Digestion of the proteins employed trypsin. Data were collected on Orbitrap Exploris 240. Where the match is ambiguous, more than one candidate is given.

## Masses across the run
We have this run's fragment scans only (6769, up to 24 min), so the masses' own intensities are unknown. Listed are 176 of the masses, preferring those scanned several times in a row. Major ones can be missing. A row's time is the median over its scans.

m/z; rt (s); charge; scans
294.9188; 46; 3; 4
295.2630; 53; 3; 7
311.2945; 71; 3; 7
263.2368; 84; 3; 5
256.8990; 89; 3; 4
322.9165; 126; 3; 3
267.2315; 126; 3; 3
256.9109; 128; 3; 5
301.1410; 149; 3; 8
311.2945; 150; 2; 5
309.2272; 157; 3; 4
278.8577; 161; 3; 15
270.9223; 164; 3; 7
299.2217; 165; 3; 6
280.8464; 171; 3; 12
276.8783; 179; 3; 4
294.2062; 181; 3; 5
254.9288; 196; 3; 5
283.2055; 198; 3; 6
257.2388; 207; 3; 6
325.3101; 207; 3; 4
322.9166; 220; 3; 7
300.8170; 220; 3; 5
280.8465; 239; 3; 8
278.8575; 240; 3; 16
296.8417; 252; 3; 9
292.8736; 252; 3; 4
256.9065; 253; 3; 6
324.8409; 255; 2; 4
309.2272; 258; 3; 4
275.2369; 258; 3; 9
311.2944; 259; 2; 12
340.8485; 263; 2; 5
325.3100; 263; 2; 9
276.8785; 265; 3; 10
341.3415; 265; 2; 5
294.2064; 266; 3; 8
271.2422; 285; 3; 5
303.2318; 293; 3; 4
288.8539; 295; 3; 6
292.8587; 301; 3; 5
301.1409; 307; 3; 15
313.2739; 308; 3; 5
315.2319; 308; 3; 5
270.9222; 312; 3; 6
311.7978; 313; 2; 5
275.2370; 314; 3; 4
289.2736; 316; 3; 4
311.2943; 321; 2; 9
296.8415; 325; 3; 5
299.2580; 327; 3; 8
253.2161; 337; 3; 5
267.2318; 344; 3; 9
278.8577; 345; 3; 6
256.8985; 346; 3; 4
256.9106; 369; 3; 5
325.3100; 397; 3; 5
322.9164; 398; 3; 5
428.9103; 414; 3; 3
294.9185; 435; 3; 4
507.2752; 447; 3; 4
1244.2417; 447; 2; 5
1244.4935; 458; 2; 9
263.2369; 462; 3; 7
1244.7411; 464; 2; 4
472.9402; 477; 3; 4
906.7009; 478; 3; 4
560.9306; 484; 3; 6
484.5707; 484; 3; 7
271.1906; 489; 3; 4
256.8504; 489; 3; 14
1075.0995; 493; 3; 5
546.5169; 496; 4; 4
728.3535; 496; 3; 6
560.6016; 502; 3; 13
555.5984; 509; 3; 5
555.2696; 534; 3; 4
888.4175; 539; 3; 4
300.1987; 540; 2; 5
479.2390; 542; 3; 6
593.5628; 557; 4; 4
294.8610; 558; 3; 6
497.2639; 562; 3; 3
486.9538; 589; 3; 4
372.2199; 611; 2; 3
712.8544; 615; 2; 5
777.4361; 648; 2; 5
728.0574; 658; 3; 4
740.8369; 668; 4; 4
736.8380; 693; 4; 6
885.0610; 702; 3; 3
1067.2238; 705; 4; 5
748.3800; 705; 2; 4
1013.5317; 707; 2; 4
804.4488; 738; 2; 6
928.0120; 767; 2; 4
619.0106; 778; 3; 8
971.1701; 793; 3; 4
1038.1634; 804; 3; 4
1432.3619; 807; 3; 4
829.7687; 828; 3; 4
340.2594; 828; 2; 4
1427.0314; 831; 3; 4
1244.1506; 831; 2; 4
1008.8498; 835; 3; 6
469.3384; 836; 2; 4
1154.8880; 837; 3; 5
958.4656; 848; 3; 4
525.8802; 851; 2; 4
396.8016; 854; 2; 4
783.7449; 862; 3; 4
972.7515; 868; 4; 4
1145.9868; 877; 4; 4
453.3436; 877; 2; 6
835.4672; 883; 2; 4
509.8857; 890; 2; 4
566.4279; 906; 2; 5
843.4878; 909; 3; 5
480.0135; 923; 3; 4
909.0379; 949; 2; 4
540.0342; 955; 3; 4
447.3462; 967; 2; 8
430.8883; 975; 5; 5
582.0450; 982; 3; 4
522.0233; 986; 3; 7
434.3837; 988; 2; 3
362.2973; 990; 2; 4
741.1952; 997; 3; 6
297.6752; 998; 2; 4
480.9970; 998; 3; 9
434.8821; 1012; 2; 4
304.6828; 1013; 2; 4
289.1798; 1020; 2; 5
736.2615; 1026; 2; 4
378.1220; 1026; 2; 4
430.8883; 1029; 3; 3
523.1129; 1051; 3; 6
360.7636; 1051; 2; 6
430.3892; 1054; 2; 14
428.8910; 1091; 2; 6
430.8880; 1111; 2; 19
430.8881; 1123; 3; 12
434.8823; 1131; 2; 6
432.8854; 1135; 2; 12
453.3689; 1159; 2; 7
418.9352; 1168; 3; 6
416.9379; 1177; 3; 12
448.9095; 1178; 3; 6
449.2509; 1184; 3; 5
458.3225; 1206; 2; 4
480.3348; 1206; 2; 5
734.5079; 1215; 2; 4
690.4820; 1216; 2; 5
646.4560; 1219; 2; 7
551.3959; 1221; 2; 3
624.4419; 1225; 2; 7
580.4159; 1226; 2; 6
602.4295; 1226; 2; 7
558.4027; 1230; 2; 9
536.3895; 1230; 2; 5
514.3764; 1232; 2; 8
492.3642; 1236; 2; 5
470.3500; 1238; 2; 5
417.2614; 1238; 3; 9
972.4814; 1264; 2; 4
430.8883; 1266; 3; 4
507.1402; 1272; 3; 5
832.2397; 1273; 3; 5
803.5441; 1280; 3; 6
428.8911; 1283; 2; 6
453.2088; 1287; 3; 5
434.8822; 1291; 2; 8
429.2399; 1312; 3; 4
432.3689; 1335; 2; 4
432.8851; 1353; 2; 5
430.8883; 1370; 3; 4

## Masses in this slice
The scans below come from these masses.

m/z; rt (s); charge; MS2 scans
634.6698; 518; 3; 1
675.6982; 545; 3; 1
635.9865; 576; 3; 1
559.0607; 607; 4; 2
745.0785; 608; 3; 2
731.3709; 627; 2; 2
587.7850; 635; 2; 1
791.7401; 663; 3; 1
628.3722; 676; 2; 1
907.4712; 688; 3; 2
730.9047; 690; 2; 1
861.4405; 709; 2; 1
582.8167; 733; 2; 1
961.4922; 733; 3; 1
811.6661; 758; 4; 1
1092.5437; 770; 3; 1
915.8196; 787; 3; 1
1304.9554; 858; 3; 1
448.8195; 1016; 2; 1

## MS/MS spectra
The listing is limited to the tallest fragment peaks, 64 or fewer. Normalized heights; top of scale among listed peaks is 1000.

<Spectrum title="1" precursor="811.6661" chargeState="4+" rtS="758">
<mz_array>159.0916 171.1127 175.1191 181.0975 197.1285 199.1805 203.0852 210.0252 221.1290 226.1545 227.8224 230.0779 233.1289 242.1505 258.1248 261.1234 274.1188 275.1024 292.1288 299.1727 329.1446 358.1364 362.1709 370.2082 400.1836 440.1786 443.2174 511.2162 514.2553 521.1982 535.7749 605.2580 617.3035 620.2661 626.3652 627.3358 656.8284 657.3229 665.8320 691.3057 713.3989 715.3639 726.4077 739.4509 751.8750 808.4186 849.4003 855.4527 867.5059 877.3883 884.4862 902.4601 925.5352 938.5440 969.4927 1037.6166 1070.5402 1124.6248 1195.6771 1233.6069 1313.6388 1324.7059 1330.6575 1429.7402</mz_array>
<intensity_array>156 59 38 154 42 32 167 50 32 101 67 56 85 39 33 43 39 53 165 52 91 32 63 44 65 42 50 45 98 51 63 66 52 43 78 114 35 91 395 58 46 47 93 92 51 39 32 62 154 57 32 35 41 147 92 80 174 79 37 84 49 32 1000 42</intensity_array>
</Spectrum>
Top hit: YQNDVAWPKPVFGLQAVPYTNEVLAHMR [0.99]
Matched peaks:
* 159.0916 = imm. W
* 171.1127 = int VA
* 175.1191 = y1
* 197.1285 = int PV
* 226.1545 = int PK
* 230.0779 = int ND
* 233.1289 = int PY-CO
* 242.1505 = int LQ
* 258.1248 = int AW
* 261.1234 = int PY
* 274.1188 = b2-H2O
* 275.1024 = b2-NH3
* 292.1288 = b2
* 299.1727 = int GLQ
* 329.1446 = int NDV
* 358.1364 = int QND
* 362.1709 = int PYT
* 370.2082 = int GLQA
* 400.1836 = int NDVA
* 443.2174 = y3
* 514.2553 = y4
* 521.1982 = b4
* 535.7749 = y9²⁺
* 605.2580 = int PYTNE
* 617.3035 = y10²⁺
* 620.2661 = b5
* 626.3652 = int PKPVFG
* 627.3358 = y5
* 656.8284 = y11-H2O²⁺
* 657.3229 = y11-NH3²⁺
* 665.8320 = y11²⁺
* 691.3057 = b6
* 715.3639 = y12²⁺
* 726.4077 = y6
* 751.8750 = b13²⁺
* 808.4186 = b14²⁺
* 855.4527 = y7
* 877.3883 = b7
* 969.4927 = y8
* 1070.5402 = y9
* 1233.6069 = y10
* 1313.6388 = y11-NH3
* 1330.6575 = y11
* 1429.7402 = y12

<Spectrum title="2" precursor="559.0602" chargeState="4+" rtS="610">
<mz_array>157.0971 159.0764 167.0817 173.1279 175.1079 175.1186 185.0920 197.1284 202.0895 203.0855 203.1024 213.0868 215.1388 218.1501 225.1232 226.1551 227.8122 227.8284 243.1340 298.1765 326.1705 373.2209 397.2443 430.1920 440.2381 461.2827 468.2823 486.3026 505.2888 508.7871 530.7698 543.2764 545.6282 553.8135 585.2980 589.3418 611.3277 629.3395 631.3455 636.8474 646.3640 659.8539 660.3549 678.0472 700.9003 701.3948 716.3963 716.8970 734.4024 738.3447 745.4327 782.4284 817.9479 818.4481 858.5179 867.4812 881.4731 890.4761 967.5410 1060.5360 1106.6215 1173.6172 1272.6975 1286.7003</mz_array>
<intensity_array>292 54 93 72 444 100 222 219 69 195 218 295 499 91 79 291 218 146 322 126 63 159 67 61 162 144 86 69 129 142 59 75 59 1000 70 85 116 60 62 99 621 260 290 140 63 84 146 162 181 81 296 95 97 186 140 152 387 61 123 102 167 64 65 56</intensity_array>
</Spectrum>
Top hit: TTPSIVAYKDGEILVGQSAKR [0.99]
Matched peaks:
* 175.1079 = a2
* 175.1186 = y1
* 185.0920 = b2-H2O
* 203.1024 = b2
* 298.1765 = int PSI
* 373.2209 = y7²⁺
* 397.2443 = int PSIV
* 430.1920 = int KDGE
* 461.2827 = y4
* 468.2823 = int PSIVA
* 486.3026 = y9²⁺
* 545.6282 = y15³⁺
* 589.3418 = y5
* 629.3395 = y6-NH3
* 631.3455 = int PSIVAY
* 636.8474 = y12²⁺
* 646.3640 = y6
* 700.9003 = y13²⁺
* 745.4327 = y7
* 782.4284 = y14²⁺
* 817.9479 = y15²⁺
* 818.4481 = y15²⁺ isotope
* 858.5179 = y8
* 867.4812 = y16²⁺
* 967.5410 = y18²⁺
* 1272.6975 = y12

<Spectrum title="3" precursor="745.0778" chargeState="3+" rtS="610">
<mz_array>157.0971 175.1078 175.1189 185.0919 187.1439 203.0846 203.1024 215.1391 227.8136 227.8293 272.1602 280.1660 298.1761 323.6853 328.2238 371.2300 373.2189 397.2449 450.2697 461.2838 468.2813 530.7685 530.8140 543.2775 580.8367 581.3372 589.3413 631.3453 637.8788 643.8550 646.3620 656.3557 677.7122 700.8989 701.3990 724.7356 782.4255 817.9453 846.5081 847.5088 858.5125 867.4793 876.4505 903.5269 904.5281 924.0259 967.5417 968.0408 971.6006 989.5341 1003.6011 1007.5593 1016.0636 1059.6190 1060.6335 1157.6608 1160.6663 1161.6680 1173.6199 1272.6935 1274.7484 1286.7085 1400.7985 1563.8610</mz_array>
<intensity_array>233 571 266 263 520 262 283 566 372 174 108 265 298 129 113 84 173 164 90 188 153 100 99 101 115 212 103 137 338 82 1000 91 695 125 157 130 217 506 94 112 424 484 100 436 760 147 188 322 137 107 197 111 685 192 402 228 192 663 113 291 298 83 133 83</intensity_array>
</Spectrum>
The same neutral mass as scan 2, at another charge and at about the same time. Shared peaks include scan 2's y7²⁺, y8, y12, y13²⁺, y14²⁺, y15²⁺, y16²⁺ and y18²⁺.
Top hit: TTPSIVAYKDGEILVGQSAKR [0.99]
Matched peaks:
* 157.0971 = int VG
* 175.1078 = a2
* 175.1189 = y1
* 185.0919 = b2-H2O
* 203.1024 = b2
* 272.1602 = a3
* 280.1660 = int PSI-H2O
* 298.1761 = int PSI
* 323.6853 = y6²⁺
* 371.2300 = int SIVA
* 373.2189 = y7²⁺
* 397.2449 = int PSIV
* 461.2838 = y4
* 468.2813 = int PSIVA
* 589.3413 = y5
* 631.3453 = int PSIVAY
* 646.3620 = y6
* 677.7122 = y19³⁺
* 700.8989 = y13²⁺
* 701.3990 = y13²⁺ isotope
* 782.4255 = y14²⁺
* 817.9453 = y15²⁺
* 858.5125 = y8
* 867.4793 = y16²⁺
* 924.0259 = y17²⁺
* 967.5417 = y18²⁺
* 968.0408 = y18²⁺ isotope
* 971.6006 = y9
* 1007.5593 = y19-NH3²⁺
* 1016.0636 = y19²⁺
* 1157.6608 = y11
* 1272.6935 = y12
* 1400.7985 = y13
* 1563.8610 = y14

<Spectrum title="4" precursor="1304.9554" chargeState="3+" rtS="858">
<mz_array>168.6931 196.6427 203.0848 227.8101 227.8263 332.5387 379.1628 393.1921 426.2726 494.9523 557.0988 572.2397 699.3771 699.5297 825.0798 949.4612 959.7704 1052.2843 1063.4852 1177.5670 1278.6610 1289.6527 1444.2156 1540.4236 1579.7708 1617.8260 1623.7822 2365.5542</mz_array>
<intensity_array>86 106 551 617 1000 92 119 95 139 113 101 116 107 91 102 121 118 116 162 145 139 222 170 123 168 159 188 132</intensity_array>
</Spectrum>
Top hit: SYQYDVATVNTDDQQYKYLSQILIDDIAQQMSR [0.60]
Matched peaks:
* 379.1628 = b3
* 393.1921 = y3
* 1063.4852 = y9
* 1289.6527 = y11
* 1617.8260 = y14
* 1623.7822 = b28-H2O²⁺

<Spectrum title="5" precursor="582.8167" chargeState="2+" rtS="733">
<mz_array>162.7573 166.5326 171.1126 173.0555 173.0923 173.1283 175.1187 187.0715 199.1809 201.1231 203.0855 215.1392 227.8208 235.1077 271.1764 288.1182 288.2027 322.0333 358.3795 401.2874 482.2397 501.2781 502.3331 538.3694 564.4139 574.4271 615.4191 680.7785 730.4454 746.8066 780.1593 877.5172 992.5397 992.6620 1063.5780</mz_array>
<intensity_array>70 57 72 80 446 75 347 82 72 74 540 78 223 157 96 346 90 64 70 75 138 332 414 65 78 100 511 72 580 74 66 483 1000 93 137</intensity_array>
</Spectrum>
Top hit: TADFDLTLLR [0.99]
Matched peaks:
* 173.0923 = b2
* 175.1187 = y1
* 187.0715 = int AD
* 215.1392 = int LT
* 271.1764 = y2-NH3
* 288.1182 = b3
* 288.2027 = y2
* 401.2874 = y3
* 502.3331 = y4
* 615.4191 = y5
* 730.4454 = y6
* 877.5172 = y7
* 992.5397 = y8
* 1063.5780 = y9

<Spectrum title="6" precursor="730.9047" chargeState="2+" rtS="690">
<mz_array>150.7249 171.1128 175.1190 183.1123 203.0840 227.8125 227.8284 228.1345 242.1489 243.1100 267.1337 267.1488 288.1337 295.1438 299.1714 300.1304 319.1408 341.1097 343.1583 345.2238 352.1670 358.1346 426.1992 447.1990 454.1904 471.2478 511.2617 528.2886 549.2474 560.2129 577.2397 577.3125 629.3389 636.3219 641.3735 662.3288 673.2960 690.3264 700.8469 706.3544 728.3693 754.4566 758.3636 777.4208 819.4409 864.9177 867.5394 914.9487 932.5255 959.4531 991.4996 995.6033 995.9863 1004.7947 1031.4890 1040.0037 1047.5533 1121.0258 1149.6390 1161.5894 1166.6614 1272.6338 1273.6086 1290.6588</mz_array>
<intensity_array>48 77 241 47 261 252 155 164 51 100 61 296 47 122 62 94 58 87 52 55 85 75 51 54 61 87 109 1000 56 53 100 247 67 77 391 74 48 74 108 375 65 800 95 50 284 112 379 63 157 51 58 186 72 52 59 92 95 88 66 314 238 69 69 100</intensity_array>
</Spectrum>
Top hit: FFGNQIIIPQQR [0.99]
Matched peaks:
* 175.1190 = y1
* 242.1489 = int QI
* 243.1100 = int NQ
* 267.1488 = a2
* 295.1438 = b2
* 300.1304 = int GNQ
* 319.1408 = int FGN
* 352.1670 = b3
* 447.1990 = int FGNQ
* 511.2617 = y4-NH3
* 528.2886 = y4
* 577.2397 = b5-NH3
* 641.3735 = y5
* 690.3264 = b6-NH3
* 754.4566 = y6
* 867.5394 = y7
* 995.6033 = y8
* 1149.6390 = y10-NH3
* 1166.6614 = y10

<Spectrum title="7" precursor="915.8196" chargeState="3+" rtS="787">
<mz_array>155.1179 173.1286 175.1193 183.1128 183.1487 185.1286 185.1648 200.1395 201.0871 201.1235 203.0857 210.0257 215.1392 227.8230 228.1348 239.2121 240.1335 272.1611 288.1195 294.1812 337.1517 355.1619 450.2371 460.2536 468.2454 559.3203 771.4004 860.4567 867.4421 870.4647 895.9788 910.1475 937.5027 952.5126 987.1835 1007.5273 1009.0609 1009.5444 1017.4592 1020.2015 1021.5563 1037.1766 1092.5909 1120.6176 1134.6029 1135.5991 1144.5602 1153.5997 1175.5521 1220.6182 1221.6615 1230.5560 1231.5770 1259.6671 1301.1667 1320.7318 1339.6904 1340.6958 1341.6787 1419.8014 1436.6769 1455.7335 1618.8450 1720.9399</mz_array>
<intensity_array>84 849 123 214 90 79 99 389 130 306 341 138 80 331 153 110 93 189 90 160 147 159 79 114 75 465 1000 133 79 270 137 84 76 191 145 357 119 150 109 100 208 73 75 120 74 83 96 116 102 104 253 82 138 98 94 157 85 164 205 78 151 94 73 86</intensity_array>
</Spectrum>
Top hit: QVGSLDELLANADVVTLHVPDVPSTR [0.99]
Matched peaks:
* 173.1286 = int SL-CO
* 175.1193 = y1
* 183.1128 = int SL-H2O
* 185.1286 = int LA
* 200.1395 = a2
* 201.1235 = int SL
* 215.1392 = int TL
* 228.1348 = b2
* 355.1619 = b4-NH3
* 460.2536 = y4
* 468.2454 = b5-NH3
* 559.3203 = y5
* 771.4004 = y7
* 860.4567 = y16²⁺
* 870.4647 = y8
* 895.9788 = y17²⁺
* 910.1475 = precursor-NH3³⁺
* 937.5027 = b9-H2O
* 952.5126 = y18²⁺
* 1007.5273 = y9
* 1009.0609 = y19²⁺
* 1120.6176 = y10
* 1134.6029 = b22-H2O²⁺
* 1221.6615 = y11
* 1259.6671 = y24²⁺
* 1320.7318 = y12
* 1419.8014 = y13

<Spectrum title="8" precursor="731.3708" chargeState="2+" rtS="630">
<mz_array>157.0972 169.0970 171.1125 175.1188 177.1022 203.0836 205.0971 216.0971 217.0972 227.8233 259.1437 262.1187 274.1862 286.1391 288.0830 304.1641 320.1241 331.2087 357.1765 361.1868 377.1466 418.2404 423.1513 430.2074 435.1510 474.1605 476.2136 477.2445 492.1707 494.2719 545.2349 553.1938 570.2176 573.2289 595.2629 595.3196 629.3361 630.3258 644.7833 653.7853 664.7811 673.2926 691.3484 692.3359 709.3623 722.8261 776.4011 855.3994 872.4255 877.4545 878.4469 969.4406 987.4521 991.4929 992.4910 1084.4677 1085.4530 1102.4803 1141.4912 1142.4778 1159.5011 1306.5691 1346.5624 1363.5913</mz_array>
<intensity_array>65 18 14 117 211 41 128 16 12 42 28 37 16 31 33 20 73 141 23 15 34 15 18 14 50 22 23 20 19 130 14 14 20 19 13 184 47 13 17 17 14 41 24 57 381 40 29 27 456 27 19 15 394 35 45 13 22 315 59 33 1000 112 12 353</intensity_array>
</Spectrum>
Top hit: no reliable match
A peptide near this m/z would explain some peaks: VGFGDDYNTYGVR (2+, m/z 731.83): b2 157.0972, y1 175.1188, y2 274.1862, b3 304.1641, y3 331.2087, b4 361.1868, b5 476.2136, y4 494.2719, y5 595.3196, y6 709.3623, y7 872.4255, y8 987.4521, y9 1102.4803, y10 1159.5011, y11 1306.5691, y12 1363.5913

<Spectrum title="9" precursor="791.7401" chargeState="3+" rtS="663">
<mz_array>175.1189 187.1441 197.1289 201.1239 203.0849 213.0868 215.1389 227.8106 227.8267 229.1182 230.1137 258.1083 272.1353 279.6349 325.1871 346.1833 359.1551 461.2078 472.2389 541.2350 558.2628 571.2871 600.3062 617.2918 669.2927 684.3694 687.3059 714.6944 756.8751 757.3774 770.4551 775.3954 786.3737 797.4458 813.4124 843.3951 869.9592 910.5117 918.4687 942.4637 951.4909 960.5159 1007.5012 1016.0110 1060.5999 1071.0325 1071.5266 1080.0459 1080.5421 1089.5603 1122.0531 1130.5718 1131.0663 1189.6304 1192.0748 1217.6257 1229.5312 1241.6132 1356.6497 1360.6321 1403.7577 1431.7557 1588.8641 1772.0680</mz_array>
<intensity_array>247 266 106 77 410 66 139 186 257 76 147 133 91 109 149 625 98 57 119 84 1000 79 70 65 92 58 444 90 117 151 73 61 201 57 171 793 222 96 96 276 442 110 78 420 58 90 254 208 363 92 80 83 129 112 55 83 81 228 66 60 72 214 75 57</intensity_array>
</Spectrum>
Top hit: LTQEYLIRNGLEVGVEPDGNR at M+1 [0.90]
Matched peaks:
* 175.1189 = y1
* 187.1441 = a2
* 197.1289 = b2-H2O
* 201.1239 = int EV-CO
* 213.0868 = int PD
* 215.1389 = b2
* 229.1182 = int EV
* 230.1137 = int TQ
* 258.1083 = int QE
* 272.1353 = y2-NH3
* 279.6349 = y5²⁺
* 325.1871 = b3-H2O
* 346.1833 = y3
* 359.1551 = int TQE
* 461.2078 = y4
* 472.2389 = b4
* 541.2350 = y5-NH3
* 558.2628 = y5
* 617.2918 = b5-H2O
* 669.2927 = y6-H2O
* 687.3059 = y6
* 786.3737 = y7
* 843.3951 = y8
* 942.4637 = y9
* 1071.0325 = y19-NH3²⁺
* 1071.5266 = y19-NH3²⁺ isotope
* 1241.6132 = y12

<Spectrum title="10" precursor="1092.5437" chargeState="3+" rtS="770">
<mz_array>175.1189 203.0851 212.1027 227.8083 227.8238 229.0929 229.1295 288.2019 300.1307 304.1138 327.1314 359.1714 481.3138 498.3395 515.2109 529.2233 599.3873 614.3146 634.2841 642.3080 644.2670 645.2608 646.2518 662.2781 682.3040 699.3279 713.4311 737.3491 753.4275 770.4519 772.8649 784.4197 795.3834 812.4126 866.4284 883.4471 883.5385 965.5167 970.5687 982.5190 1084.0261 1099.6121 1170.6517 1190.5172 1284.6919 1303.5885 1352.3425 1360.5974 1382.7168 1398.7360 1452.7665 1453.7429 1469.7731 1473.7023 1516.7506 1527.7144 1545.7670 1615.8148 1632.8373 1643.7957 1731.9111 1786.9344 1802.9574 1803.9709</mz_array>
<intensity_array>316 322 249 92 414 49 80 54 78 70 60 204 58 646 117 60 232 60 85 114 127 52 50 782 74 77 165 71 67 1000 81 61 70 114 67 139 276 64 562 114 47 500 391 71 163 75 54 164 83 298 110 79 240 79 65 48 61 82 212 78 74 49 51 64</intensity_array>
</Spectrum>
Top hit: STDPNFPSTENLGIAVYANNAESIGNTPLIR [0.99]
Matched peaks:
* 175.1189 = y1
* 212.1027 = int PN
* 229.0929 = int NN
* 288.2019 = y2
* 300.1307 = int ANN
* 304.1138 = b3
* 327.1314 = int DPN
* 359.1714 = int PNF
* 481.3138 = y4-NH3
* 498.3395 = y4
* 515.2109 = b5
* 529.2233 = int PSTEN
* 599.3873 = y5
* 634.2841 = a6
* 642.3080 = int PSTENL
* 644.2670 = b6-H2O
* 662.2781 = b6
* 713.4311 = y6
* 753.4275 = y7-NH3
* 770.4519 = y7
* 883.5385 = y8
* 970.5687 = y9
* 1099.6121 = y10
* 1170.6517 = y11
* 1284.6919 = y12
* 1303.5885 = b12
* 1360.5974 = b13
* 1398.7360 = y13
* 1469.7731 = y14
* 1473.7023 = b14
* 1615.8148 = y15-NH3
* 1632.8373 = y15
* 1643.7957 = b16
* 1731.9111 = y16
* 1802.9574 = y17
* 1803.9709 = y17 isotope

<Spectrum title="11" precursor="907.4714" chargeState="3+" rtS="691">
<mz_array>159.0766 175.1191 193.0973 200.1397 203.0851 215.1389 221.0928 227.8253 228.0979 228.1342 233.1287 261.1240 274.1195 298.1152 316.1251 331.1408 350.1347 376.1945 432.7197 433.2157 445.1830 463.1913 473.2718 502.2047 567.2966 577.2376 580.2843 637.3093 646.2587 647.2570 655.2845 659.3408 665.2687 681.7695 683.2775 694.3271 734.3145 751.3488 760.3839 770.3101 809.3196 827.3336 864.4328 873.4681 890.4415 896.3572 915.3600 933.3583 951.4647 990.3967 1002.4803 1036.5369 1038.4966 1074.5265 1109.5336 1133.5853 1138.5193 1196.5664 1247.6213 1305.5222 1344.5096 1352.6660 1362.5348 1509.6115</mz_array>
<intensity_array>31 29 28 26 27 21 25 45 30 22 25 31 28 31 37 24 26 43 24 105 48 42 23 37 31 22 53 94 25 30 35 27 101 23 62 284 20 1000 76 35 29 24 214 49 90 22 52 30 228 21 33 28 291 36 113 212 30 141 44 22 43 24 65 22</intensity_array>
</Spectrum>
Top hit: AKIELSSSNSTEINLPYITADATGPK [0.90]
Matched peaks:
* 200.1397 = b2
* 228.1342 = y5-H2O²⁺
* 473.2718 = y5
* 567.2966 = y11²⁺
* 659.3408 = y7
* 760.3839 = y8
* 873.4681 = y9
* 1036.5369 = y10
* 1074.5265 = y21-H2O²⁺
* 1133.5853 = y11
* 1247.6213 = b12

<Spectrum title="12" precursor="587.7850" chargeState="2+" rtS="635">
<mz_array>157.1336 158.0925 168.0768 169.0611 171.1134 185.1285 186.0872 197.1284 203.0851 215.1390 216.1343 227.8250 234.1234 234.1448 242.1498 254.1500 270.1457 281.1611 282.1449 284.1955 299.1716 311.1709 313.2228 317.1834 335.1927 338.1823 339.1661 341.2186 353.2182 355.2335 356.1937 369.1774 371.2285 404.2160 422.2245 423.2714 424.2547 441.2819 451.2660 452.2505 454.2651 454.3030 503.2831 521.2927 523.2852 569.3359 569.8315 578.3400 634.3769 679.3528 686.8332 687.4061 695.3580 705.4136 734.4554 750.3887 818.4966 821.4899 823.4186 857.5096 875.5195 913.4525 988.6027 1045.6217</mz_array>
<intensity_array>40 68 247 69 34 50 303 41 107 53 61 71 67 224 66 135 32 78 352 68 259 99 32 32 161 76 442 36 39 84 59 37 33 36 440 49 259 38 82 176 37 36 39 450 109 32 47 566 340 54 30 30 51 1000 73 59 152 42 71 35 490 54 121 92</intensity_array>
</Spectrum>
Top hit: NFYAGGFGSVR [0.50]
Matched peaks:
* 158.0925 = y1-NH3
* 234.1234 = a2
* 679.3528 = y7
* 750.3887 = y8
* 913.4525 = y9
Probable second peptide in the scan: QGLGIAIVSTSK (2+, m/z 587.35): b2 186.0872, y2 234.1448, b3 299.1716, y3 335.1927, b4 356.1937, y4 422.2245, y5 521.2927, y6 634.3769, y7 705.4136, y8 818.4966, y9 875.5195, y10 988.6027, y11 1045.6217

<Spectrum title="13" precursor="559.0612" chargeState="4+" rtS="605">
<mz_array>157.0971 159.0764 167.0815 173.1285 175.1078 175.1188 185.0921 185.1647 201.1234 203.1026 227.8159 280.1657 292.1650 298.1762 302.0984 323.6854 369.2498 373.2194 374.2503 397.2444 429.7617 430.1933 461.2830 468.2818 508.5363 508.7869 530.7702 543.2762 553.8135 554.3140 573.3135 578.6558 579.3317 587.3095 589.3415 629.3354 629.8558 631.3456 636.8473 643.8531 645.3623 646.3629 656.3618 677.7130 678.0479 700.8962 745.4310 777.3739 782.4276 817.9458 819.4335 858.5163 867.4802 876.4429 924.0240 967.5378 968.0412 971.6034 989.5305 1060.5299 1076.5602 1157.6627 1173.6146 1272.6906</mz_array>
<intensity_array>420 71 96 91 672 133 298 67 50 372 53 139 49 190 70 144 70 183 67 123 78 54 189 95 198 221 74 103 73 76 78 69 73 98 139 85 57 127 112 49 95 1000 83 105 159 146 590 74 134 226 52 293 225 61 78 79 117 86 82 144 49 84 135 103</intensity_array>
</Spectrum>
Same precursor as scan 2 and at about the same time. Recurring here: scan 2's y8, y12, y12²⁺, y13²⁺, y14²⁺, y15²⁺, y16²⁺ and y18²⁺.
Top hit: TTPSIVAYKDGEILVGQSAKR [0.99]
Matched peaks:
* 157.0971 = int VG
* 159.0764 = int SA
* 173.1285 = int SI-CO
* 175.1078 = a2
* 175.1188 = y1
* 185.0921 = b2-H2O
* 201.1234 = int SI
* 203.1026 = b2
* 280.1657 = int PSI-H2O
* 292.1650 = int YK
* 298.1762 = int PSI
* 302.0984 = int DGE
* 323.6854 = y6²⁺
* 373.2194 = y7²⁺
* 374.2503 = y3
* 397.2444 = int PSIV
* 429.7617 = y8²⁺
* 430.1933 = int KDGE
* 461.2830 = y4
* 468.2818 = int PSIVA
* 508.5363 = y19⁴⁺
* 508.7869 = y19⁴⁺ isotope
* 578.6558 = y16³⁺
* 579.3317 = y11²⁺
* 589.3415 = y5
* 629.3354 = y6-NH3
* 631.3456 = int PSIVAY
* 636.8473 = y12²⁺
* 645.3623 = y18³⁺
* 646.3629 = y6
* 677.7130 = y19³⁺
* 678.0479 = y19³⁺ isotope
* 700.8962 = y13²⁺
* 745.4310 = y7
* 782.4276 = y14²⁺
* 817.9458 = y15²⁺
* 858.5163 = y8
* 867.4802 = y16²⁺
* 924.0240 = y17²⁺
* 967.5378 = y18²⁺
* 968.0412 = y18²⁺ isotope
* 971.6034 = y9
* 1076.5602 = b10
* 1157.6627 = y11
* 1272.6906 = y12

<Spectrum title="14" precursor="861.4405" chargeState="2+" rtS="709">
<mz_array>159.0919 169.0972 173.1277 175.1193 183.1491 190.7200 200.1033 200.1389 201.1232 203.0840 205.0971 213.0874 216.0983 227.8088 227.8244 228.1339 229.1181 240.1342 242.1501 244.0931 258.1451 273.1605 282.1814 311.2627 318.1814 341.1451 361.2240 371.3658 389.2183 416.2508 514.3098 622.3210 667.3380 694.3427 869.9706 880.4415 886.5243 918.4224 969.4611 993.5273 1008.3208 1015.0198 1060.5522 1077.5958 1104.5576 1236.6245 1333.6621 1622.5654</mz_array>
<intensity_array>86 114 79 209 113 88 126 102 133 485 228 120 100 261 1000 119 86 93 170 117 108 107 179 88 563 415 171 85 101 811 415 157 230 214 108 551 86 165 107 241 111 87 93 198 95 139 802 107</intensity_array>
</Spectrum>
Top hit: FGLAPDQISVYDPATK [0.99]
Matched peaks:
* 205.0971 = b2
* 242.1501 = int GLA
* 282.1814 = int LAP
* 318.1814 = b3
* 341.1451 = int PDQ
* 361.2240 = a4
* 389.2183 = b4
* 416.2508 = y4
* 667.3380 = y12²⁺
* 694.3427 = y6
* 880.4415 = y8
* 993.5273 = y9
* 1104.5576 = y10-NH3
* 1333.6621 = y12

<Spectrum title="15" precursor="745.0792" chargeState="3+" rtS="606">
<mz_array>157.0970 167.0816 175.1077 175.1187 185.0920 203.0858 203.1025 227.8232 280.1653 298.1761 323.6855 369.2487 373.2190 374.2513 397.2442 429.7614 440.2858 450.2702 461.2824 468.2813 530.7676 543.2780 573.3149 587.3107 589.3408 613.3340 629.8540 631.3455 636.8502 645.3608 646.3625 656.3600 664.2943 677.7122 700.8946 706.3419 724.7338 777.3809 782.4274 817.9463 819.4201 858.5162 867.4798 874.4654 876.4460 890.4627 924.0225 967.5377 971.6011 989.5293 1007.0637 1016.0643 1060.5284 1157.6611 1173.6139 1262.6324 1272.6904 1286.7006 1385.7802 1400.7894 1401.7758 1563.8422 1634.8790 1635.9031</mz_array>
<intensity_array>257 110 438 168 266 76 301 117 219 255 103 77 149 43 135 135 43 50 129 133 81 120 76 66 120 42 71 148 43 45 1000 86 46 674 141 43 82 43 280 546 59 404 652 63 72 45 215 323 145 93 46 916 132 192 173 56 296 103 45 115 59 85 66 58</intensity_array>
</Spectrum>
Same neutral mass as scan 13, in a different charge state and at about the same time. Shared peaks include that scan's y13²⁺, y14²⁺, y15²⁺, y16²⁺, y17²⁺, y18²⁺, y18³⁺ and y19³⁺.
Top hit: TTPSIVAYKDGEILVGQSAKR [0.99]
Matched peaks:
* 157.0970 = int VG
* 175.1077 = a2
* 175.1187 = y1
* 185.0920 = b2-H2O
* 203.1025 = b2
* 280.1653 = int PSI-H2O
* 298.1761 = int PSI
* 323.6855 = y6²⁺
* 373.2190 = y7²⁺
* 374.2513 = y3
* 397.2442 = int PSIV
* 429.7614 = y8²⁺
* 461.2824 = y4
* 468.2813 = int PSIVA
* 589.3408 = y5
* 631.3455 = int PSIVAY
* 636.8502 = y12²⁺
* 645.3608 = y18³⁺
* 646.3625 = y6
* 677.7122 = y19³⁺
* 700.8946 = y13²⁺
* 782.4274 = y14²⁺
* 817.9463 = y15²⁺
* 858.5162 = y8
* 867.4798 = y16²⁺
* 924.0225 = y17²⁺
* 967.5377 = y18²⁺
* 971.6011 = y9
* 1007.0637 = y19-H2O²⁺
* 1016.0643 = y19²⁺
* 1157.6611 = y11
* 1262.6324 = b12
* 1272.6904 = y12
* 1400.7894 = y13
* 1563.8422 = y14
* 1634.8790 = y15

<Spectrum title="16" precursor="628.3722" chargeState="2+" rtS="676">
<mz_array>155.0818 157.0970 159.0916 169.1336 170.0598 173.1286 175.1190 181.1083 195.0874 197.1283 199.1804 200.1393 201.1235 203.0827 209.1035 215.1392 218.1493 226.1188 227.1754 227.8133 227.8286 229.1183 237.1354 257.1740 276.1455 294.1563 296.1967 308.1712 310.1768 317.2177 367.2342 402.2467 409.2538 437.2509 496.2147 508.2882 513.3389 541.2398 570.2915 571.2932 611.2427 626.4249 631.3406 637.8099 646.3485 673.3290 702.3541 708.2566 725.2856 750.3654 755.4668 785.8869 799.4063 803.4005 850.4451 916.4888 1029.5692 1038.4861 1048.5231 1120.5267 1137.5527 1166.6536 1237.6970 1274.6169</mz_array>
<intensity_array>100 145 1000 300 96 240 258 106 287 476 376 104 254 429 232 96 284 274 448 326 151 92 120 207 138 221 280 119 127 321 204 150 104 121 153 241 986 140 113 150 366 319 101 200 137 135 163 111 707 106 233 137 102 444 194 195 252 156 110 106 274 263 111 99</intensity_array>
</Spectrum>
Top hit: IILITGAGDGIGR [0.99]
Matched peaks:
* 175.1190 = y1
* 199.1804 = a2
* 227.1754 = b2
* 402.2467 = y4
* 702.3541 = y8
* 803.4005 = y9
* 916.4888 = y10
* 1029.5692 = y11

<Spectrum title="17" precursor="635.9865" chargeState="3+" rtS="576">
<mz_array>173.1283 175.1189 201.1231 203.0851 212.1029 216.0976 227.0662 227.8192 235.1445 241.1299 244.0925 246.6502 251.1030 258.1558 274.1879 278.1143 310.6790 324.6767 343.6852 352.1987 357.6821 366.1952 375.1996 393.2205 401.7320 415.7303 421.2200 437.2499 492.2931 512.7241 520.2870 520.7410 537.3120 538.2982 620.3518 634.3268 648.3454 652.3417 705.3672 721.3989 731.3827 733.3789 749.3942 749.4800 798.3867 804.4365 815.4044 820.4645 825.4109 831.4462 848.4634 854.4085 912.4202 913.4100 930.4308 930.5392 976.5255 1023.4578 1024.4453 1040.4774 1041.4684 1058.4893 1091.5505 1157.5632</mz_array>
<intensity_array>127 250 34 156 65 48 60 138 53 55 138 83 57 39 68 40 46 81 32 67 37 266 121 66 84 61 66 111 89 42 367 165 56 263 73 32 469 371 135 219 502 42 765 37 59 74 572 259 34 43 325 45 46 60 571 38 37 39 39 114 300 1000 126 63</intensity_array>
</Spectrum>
Top hit: TRYVQTVQDYNTYVR [0.99]
Matched peaks:
* 173.1283 = int TV-CO
* 175.1189 = y1
* 201.1231 = int TV
* 216.0976 = int NT
* 241.1299 = b2-NH3
* 244.0925 = int QD
* 258.1558 = b2
* 274.1879 = y2
* 278.1143 = int YN
* 324.6767 = b5²⁺
* 366.1952 = b6-H2O²⁺
* 375.1996 = b6²⁺
* 393.2205 = a3
* 415.7303 = b7-H2O²⁺
* 421.2200 = b3
* 437.2499 = y3
* 492.2931 = a4
* 520.2870 = b4
* 520.7410 = y8-H2O²⁺
* 538.2982 = y4
* 620.3518 = a5
* 634.3268 = y5-H2O
* 648.3454 = b5
* 652.3417 = y5
* 721.3989 = a6
* 731.3827 = b6-H2O
* 749.3942 = b6
* 815.4044 = y6
* 820.4645 = a7
* 848.4634 = b7
* 912.4202 = y7-H2O
* 913.4100 = y7-NH3
* 930.4308 = y7
* 976.5255 = b8
* 1040.4774 = y8-H2O
* 1041.4684 = y8-NH3
* 1058.4893 = y8
* 1091.5505 = b9
* 1157.5632 = y9

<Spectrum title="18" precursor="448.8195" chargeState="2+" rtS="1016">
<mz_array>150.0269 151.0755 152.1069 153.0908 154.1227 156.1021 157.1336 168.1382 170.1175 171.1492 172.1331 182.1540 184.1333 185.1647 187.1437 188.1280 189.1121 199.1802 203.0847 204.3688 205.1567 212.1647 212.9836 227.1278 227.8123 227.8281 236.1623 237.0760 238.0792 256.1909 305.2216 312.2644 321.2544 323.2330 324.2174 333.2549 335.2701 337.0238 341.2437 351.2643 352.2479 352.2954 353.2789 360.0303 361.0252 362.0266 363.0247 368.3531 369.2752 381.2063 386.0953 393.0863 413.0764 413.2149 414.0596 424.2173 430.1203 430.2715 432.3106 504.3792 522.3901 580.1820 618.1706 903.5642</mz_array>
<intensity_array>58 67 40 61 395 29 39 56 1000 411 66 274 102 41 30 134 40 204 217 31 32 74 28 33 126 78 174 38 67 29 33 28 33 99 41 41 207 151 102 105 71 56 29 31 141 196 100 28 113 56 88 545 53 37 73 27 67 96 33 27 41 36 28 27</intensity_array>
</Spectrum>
Top hit: not identified

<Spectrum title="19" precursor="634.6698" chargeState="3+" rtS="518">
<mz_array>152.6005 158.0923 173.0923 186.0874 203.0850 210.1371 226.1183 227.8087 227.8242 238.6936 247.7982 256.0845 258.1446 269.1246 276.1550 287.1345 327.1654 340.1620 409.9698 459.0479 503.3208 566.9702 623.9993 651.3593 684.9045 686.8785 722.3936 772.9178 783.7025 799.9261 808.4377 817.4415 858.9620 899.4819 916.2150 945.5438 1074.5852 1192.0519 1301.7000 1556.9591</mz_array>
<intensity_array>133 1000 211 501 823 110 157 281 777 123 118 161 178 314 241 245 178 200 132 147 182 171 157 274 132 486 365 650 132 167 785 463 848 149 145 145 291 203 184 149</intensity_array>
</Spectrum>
Top hit: NATATAAGAVEKGAADVKEK [0.99]
Matched peaks:
* 158.0923 = a2
* 173.0923 = int AT
* 186.0874 = b2
* 258.1446 = y2-H2O
* 269.1246 = b3-H2O
* 276.1550 = y2
* 287.1345 = b3
* 340.1620 = b4-H2O
* 503.3208 = y4
* 651.3593 = y13²⁺
* 686.8785 = y14²⁺
* 722.3936 = y15²⁺
* 772.9178 = y16²⁺
* 799.9261 = y17-NH3²⁺
* 808.4377 = y17²⁺
* 817.4415 = y8
* 858.9620 = y18²⁺
* 945.5438 = y9
* 1074.5852 = y10
* 1301.7000 = y13

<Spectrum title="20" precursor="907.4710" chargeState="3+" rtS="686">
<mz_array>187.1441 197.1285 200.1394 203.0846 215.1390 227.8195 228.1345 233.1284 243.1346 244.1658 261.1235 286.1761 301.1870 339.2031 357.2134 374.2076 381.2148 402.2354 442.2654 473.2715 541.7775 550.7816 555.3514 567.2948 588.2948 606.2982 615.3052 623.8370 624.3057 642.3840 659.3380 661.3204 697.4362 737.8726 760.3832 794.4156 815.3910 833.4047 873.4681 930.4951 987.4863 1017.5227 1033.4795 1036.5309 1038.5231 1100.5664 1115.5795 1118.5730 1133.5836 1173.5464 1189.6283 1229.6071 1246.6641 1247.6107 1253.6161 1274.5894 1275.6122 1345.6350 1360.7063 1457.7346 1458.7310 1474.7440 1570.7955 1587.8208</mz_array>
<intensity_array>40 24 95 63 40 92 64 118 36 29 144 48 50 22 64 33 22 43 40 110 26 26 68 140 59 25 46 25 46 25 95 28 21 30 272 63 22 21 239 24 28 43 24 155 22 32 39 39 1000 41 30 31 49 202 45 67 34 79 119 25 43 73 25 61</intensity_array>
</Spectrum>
Same precursor as scan 11 and at about the same time. Recurring here: that scan's b12, y5, y7, y8, y9, y10, y11 and y11²⁺.
Top hit: AKIELSSSNSTEINLPYITADATGPK [0.99]
Matched peaks:
* 187.1441 = int IT-CO
* 197.1285 = int IT-H2O
* 200.1394 = b2
* 215.1390 = int IT
* 228.1345 = y5-H2O²⁺
* 233.1284 = int PY-CO
* 243.1346 = int IE
* 244.1658 = y2
* 261.1235 = int PY
* 286.1761 = int ITA
* 301.1870 = y3
* 374.2076 = int LPY
* 402.2354 = y4
* 442.2654 = b4
* 473.2715 = y5
* 550.7816 = b11-H2O²⁺
* 555.3514 = b5
* 567.2948 = y11²⁺
* 588.2948 = y6
* 615.3052 = b12-H2O²⁺
* 623.8370 = y12²⁺
* 624.3057 = b12²⁺
* 642.3840 = b6
* 659.3380 = y7
* 661.3204 = int PYITAD
* 737.8726 = b14²⁺
* 760.3832 = y8
* 794.4156 = b15²⁺
* 873.4681 = y9
* 930.4951 = b9
* 987.4863 = y19-H2O²⁺
* 1017.5227 = b10
* 1036.5309 = y10
* 1100.5664 = b11-H2O
* 1115.5795 = y11-H2O
* 1118.5730 = b11
* 1133.5836 = y11
* 1229.6071 = b12-H2O
* 1246.6641 = y12
* 1247.6107 = b12
* 1360.7063 = b13
* 1474.7440 = b14
* 1570.7955 = b15-NH3
* 1587.8208 = b15

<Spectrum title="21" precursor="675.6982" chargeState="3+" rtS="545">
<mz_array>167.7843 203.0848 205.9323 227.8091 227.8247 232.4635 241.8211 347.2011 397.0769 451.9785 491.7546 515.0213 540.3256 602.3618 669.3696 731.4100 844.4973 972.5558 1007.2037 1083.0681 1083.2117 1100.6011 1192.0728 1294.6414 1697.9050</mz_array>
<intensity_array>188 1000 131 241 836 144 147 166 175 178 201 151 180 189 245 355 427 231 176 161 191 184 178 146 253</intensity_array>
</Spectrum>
Top hit: ARQLAEQQGAQIETQVVR [0.90]
Matched peaks:
* 491.7546 = b9²⁺
* 540.3256 = b5
* 602.3618 = y5
* 669.3696 = b6
* 731.4100 = y6
* 844.4973 = y7
* 972.5558 = y8
* 1100.6011 = y10

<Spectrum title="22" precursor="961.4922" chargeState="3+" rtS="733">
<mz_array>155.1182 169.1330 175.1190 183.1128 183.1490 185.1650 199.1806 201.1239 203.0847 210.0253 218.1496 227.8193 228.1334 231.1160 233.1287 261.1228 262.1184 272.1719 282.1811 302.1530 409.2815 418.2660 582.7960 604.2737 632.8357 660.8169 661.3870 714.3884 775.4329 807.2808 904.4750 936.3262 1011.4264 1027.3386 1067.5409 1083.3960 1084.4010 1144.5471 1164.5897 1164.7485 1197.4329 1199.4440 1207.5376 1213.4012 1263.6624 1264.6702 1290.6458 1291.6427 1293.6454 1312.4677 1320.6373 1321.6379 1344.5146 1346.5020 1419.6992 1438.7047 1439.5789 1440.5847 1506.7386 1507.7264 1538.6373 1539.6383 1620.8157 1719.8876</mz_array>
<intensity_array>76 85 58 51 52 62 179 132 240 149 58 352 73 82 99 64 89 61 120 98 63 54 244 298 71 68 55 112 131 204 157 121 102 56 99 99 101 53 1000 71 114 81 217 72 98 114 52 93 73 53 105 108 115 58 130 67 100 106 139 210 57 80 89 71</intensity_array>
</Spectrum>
Top hit: ISVPVLVMHGDDDQIVPYENSGVLSAK [0.90]
Matched peaks:
* 183.1128 = b2-H2O
* 201.1239 = b2
* 218.1496 = y2
* 282.1811 = b3-H2O
* 409.2815 = int VPVL
* 418.2660 = y4
* 582.7960 = y11²⁺
* 661.3870 = y7
* 775.4329 = y8
* 904.4750 = y9
* 1067.5409 = y10
* 1164.5897 = y11
* 1506.7386 = b14

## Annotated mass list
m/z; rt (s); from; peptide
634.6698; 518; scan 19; NATATAAGAVEKGAADVKEK
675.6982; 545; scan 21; ARQLAEQQGAQIETQVVR
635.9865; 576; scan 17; TRYVQTVQDYNTYVR
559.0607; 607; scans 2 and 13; TTPSIVAYKDGEILVGQSAKR
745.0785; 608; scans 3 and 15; TTPSIVAYKDGEILVGQSAKR
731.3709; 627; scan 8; no label
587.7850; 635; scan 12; NFYAGGFGSVR (only a guess)
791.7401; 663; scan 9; LTQEYLIRNGLEVGVEPDGNR at M+1
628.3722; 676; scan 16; IILITGAGDGIGR
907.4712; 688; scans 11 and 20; AKIELSSSNSTEINLPYITADATGPK
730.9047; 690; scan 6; FFGNQIIIPQQR
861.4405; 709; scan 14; FGLAPDQISVYDPATK
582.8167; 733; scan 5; TADFDLTLLR
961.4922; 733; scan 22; ISVPVLVMHGDDDQIVPYENSGVLSAK
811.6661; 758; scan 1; YQNDVAWPKPVFGLQAVPYTNEVLAHMR
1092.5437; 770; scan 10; STDPNFPSTENLGIAVYANNAESIGNTPLIR
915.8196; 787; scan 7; QVGSLDELLANADVVTLHVPDVPSTR
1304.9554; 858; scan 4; SYQYDVATVNTDDQQYKYLSQILIDDIAQQMSR (uncertain)
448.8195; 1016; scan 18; no label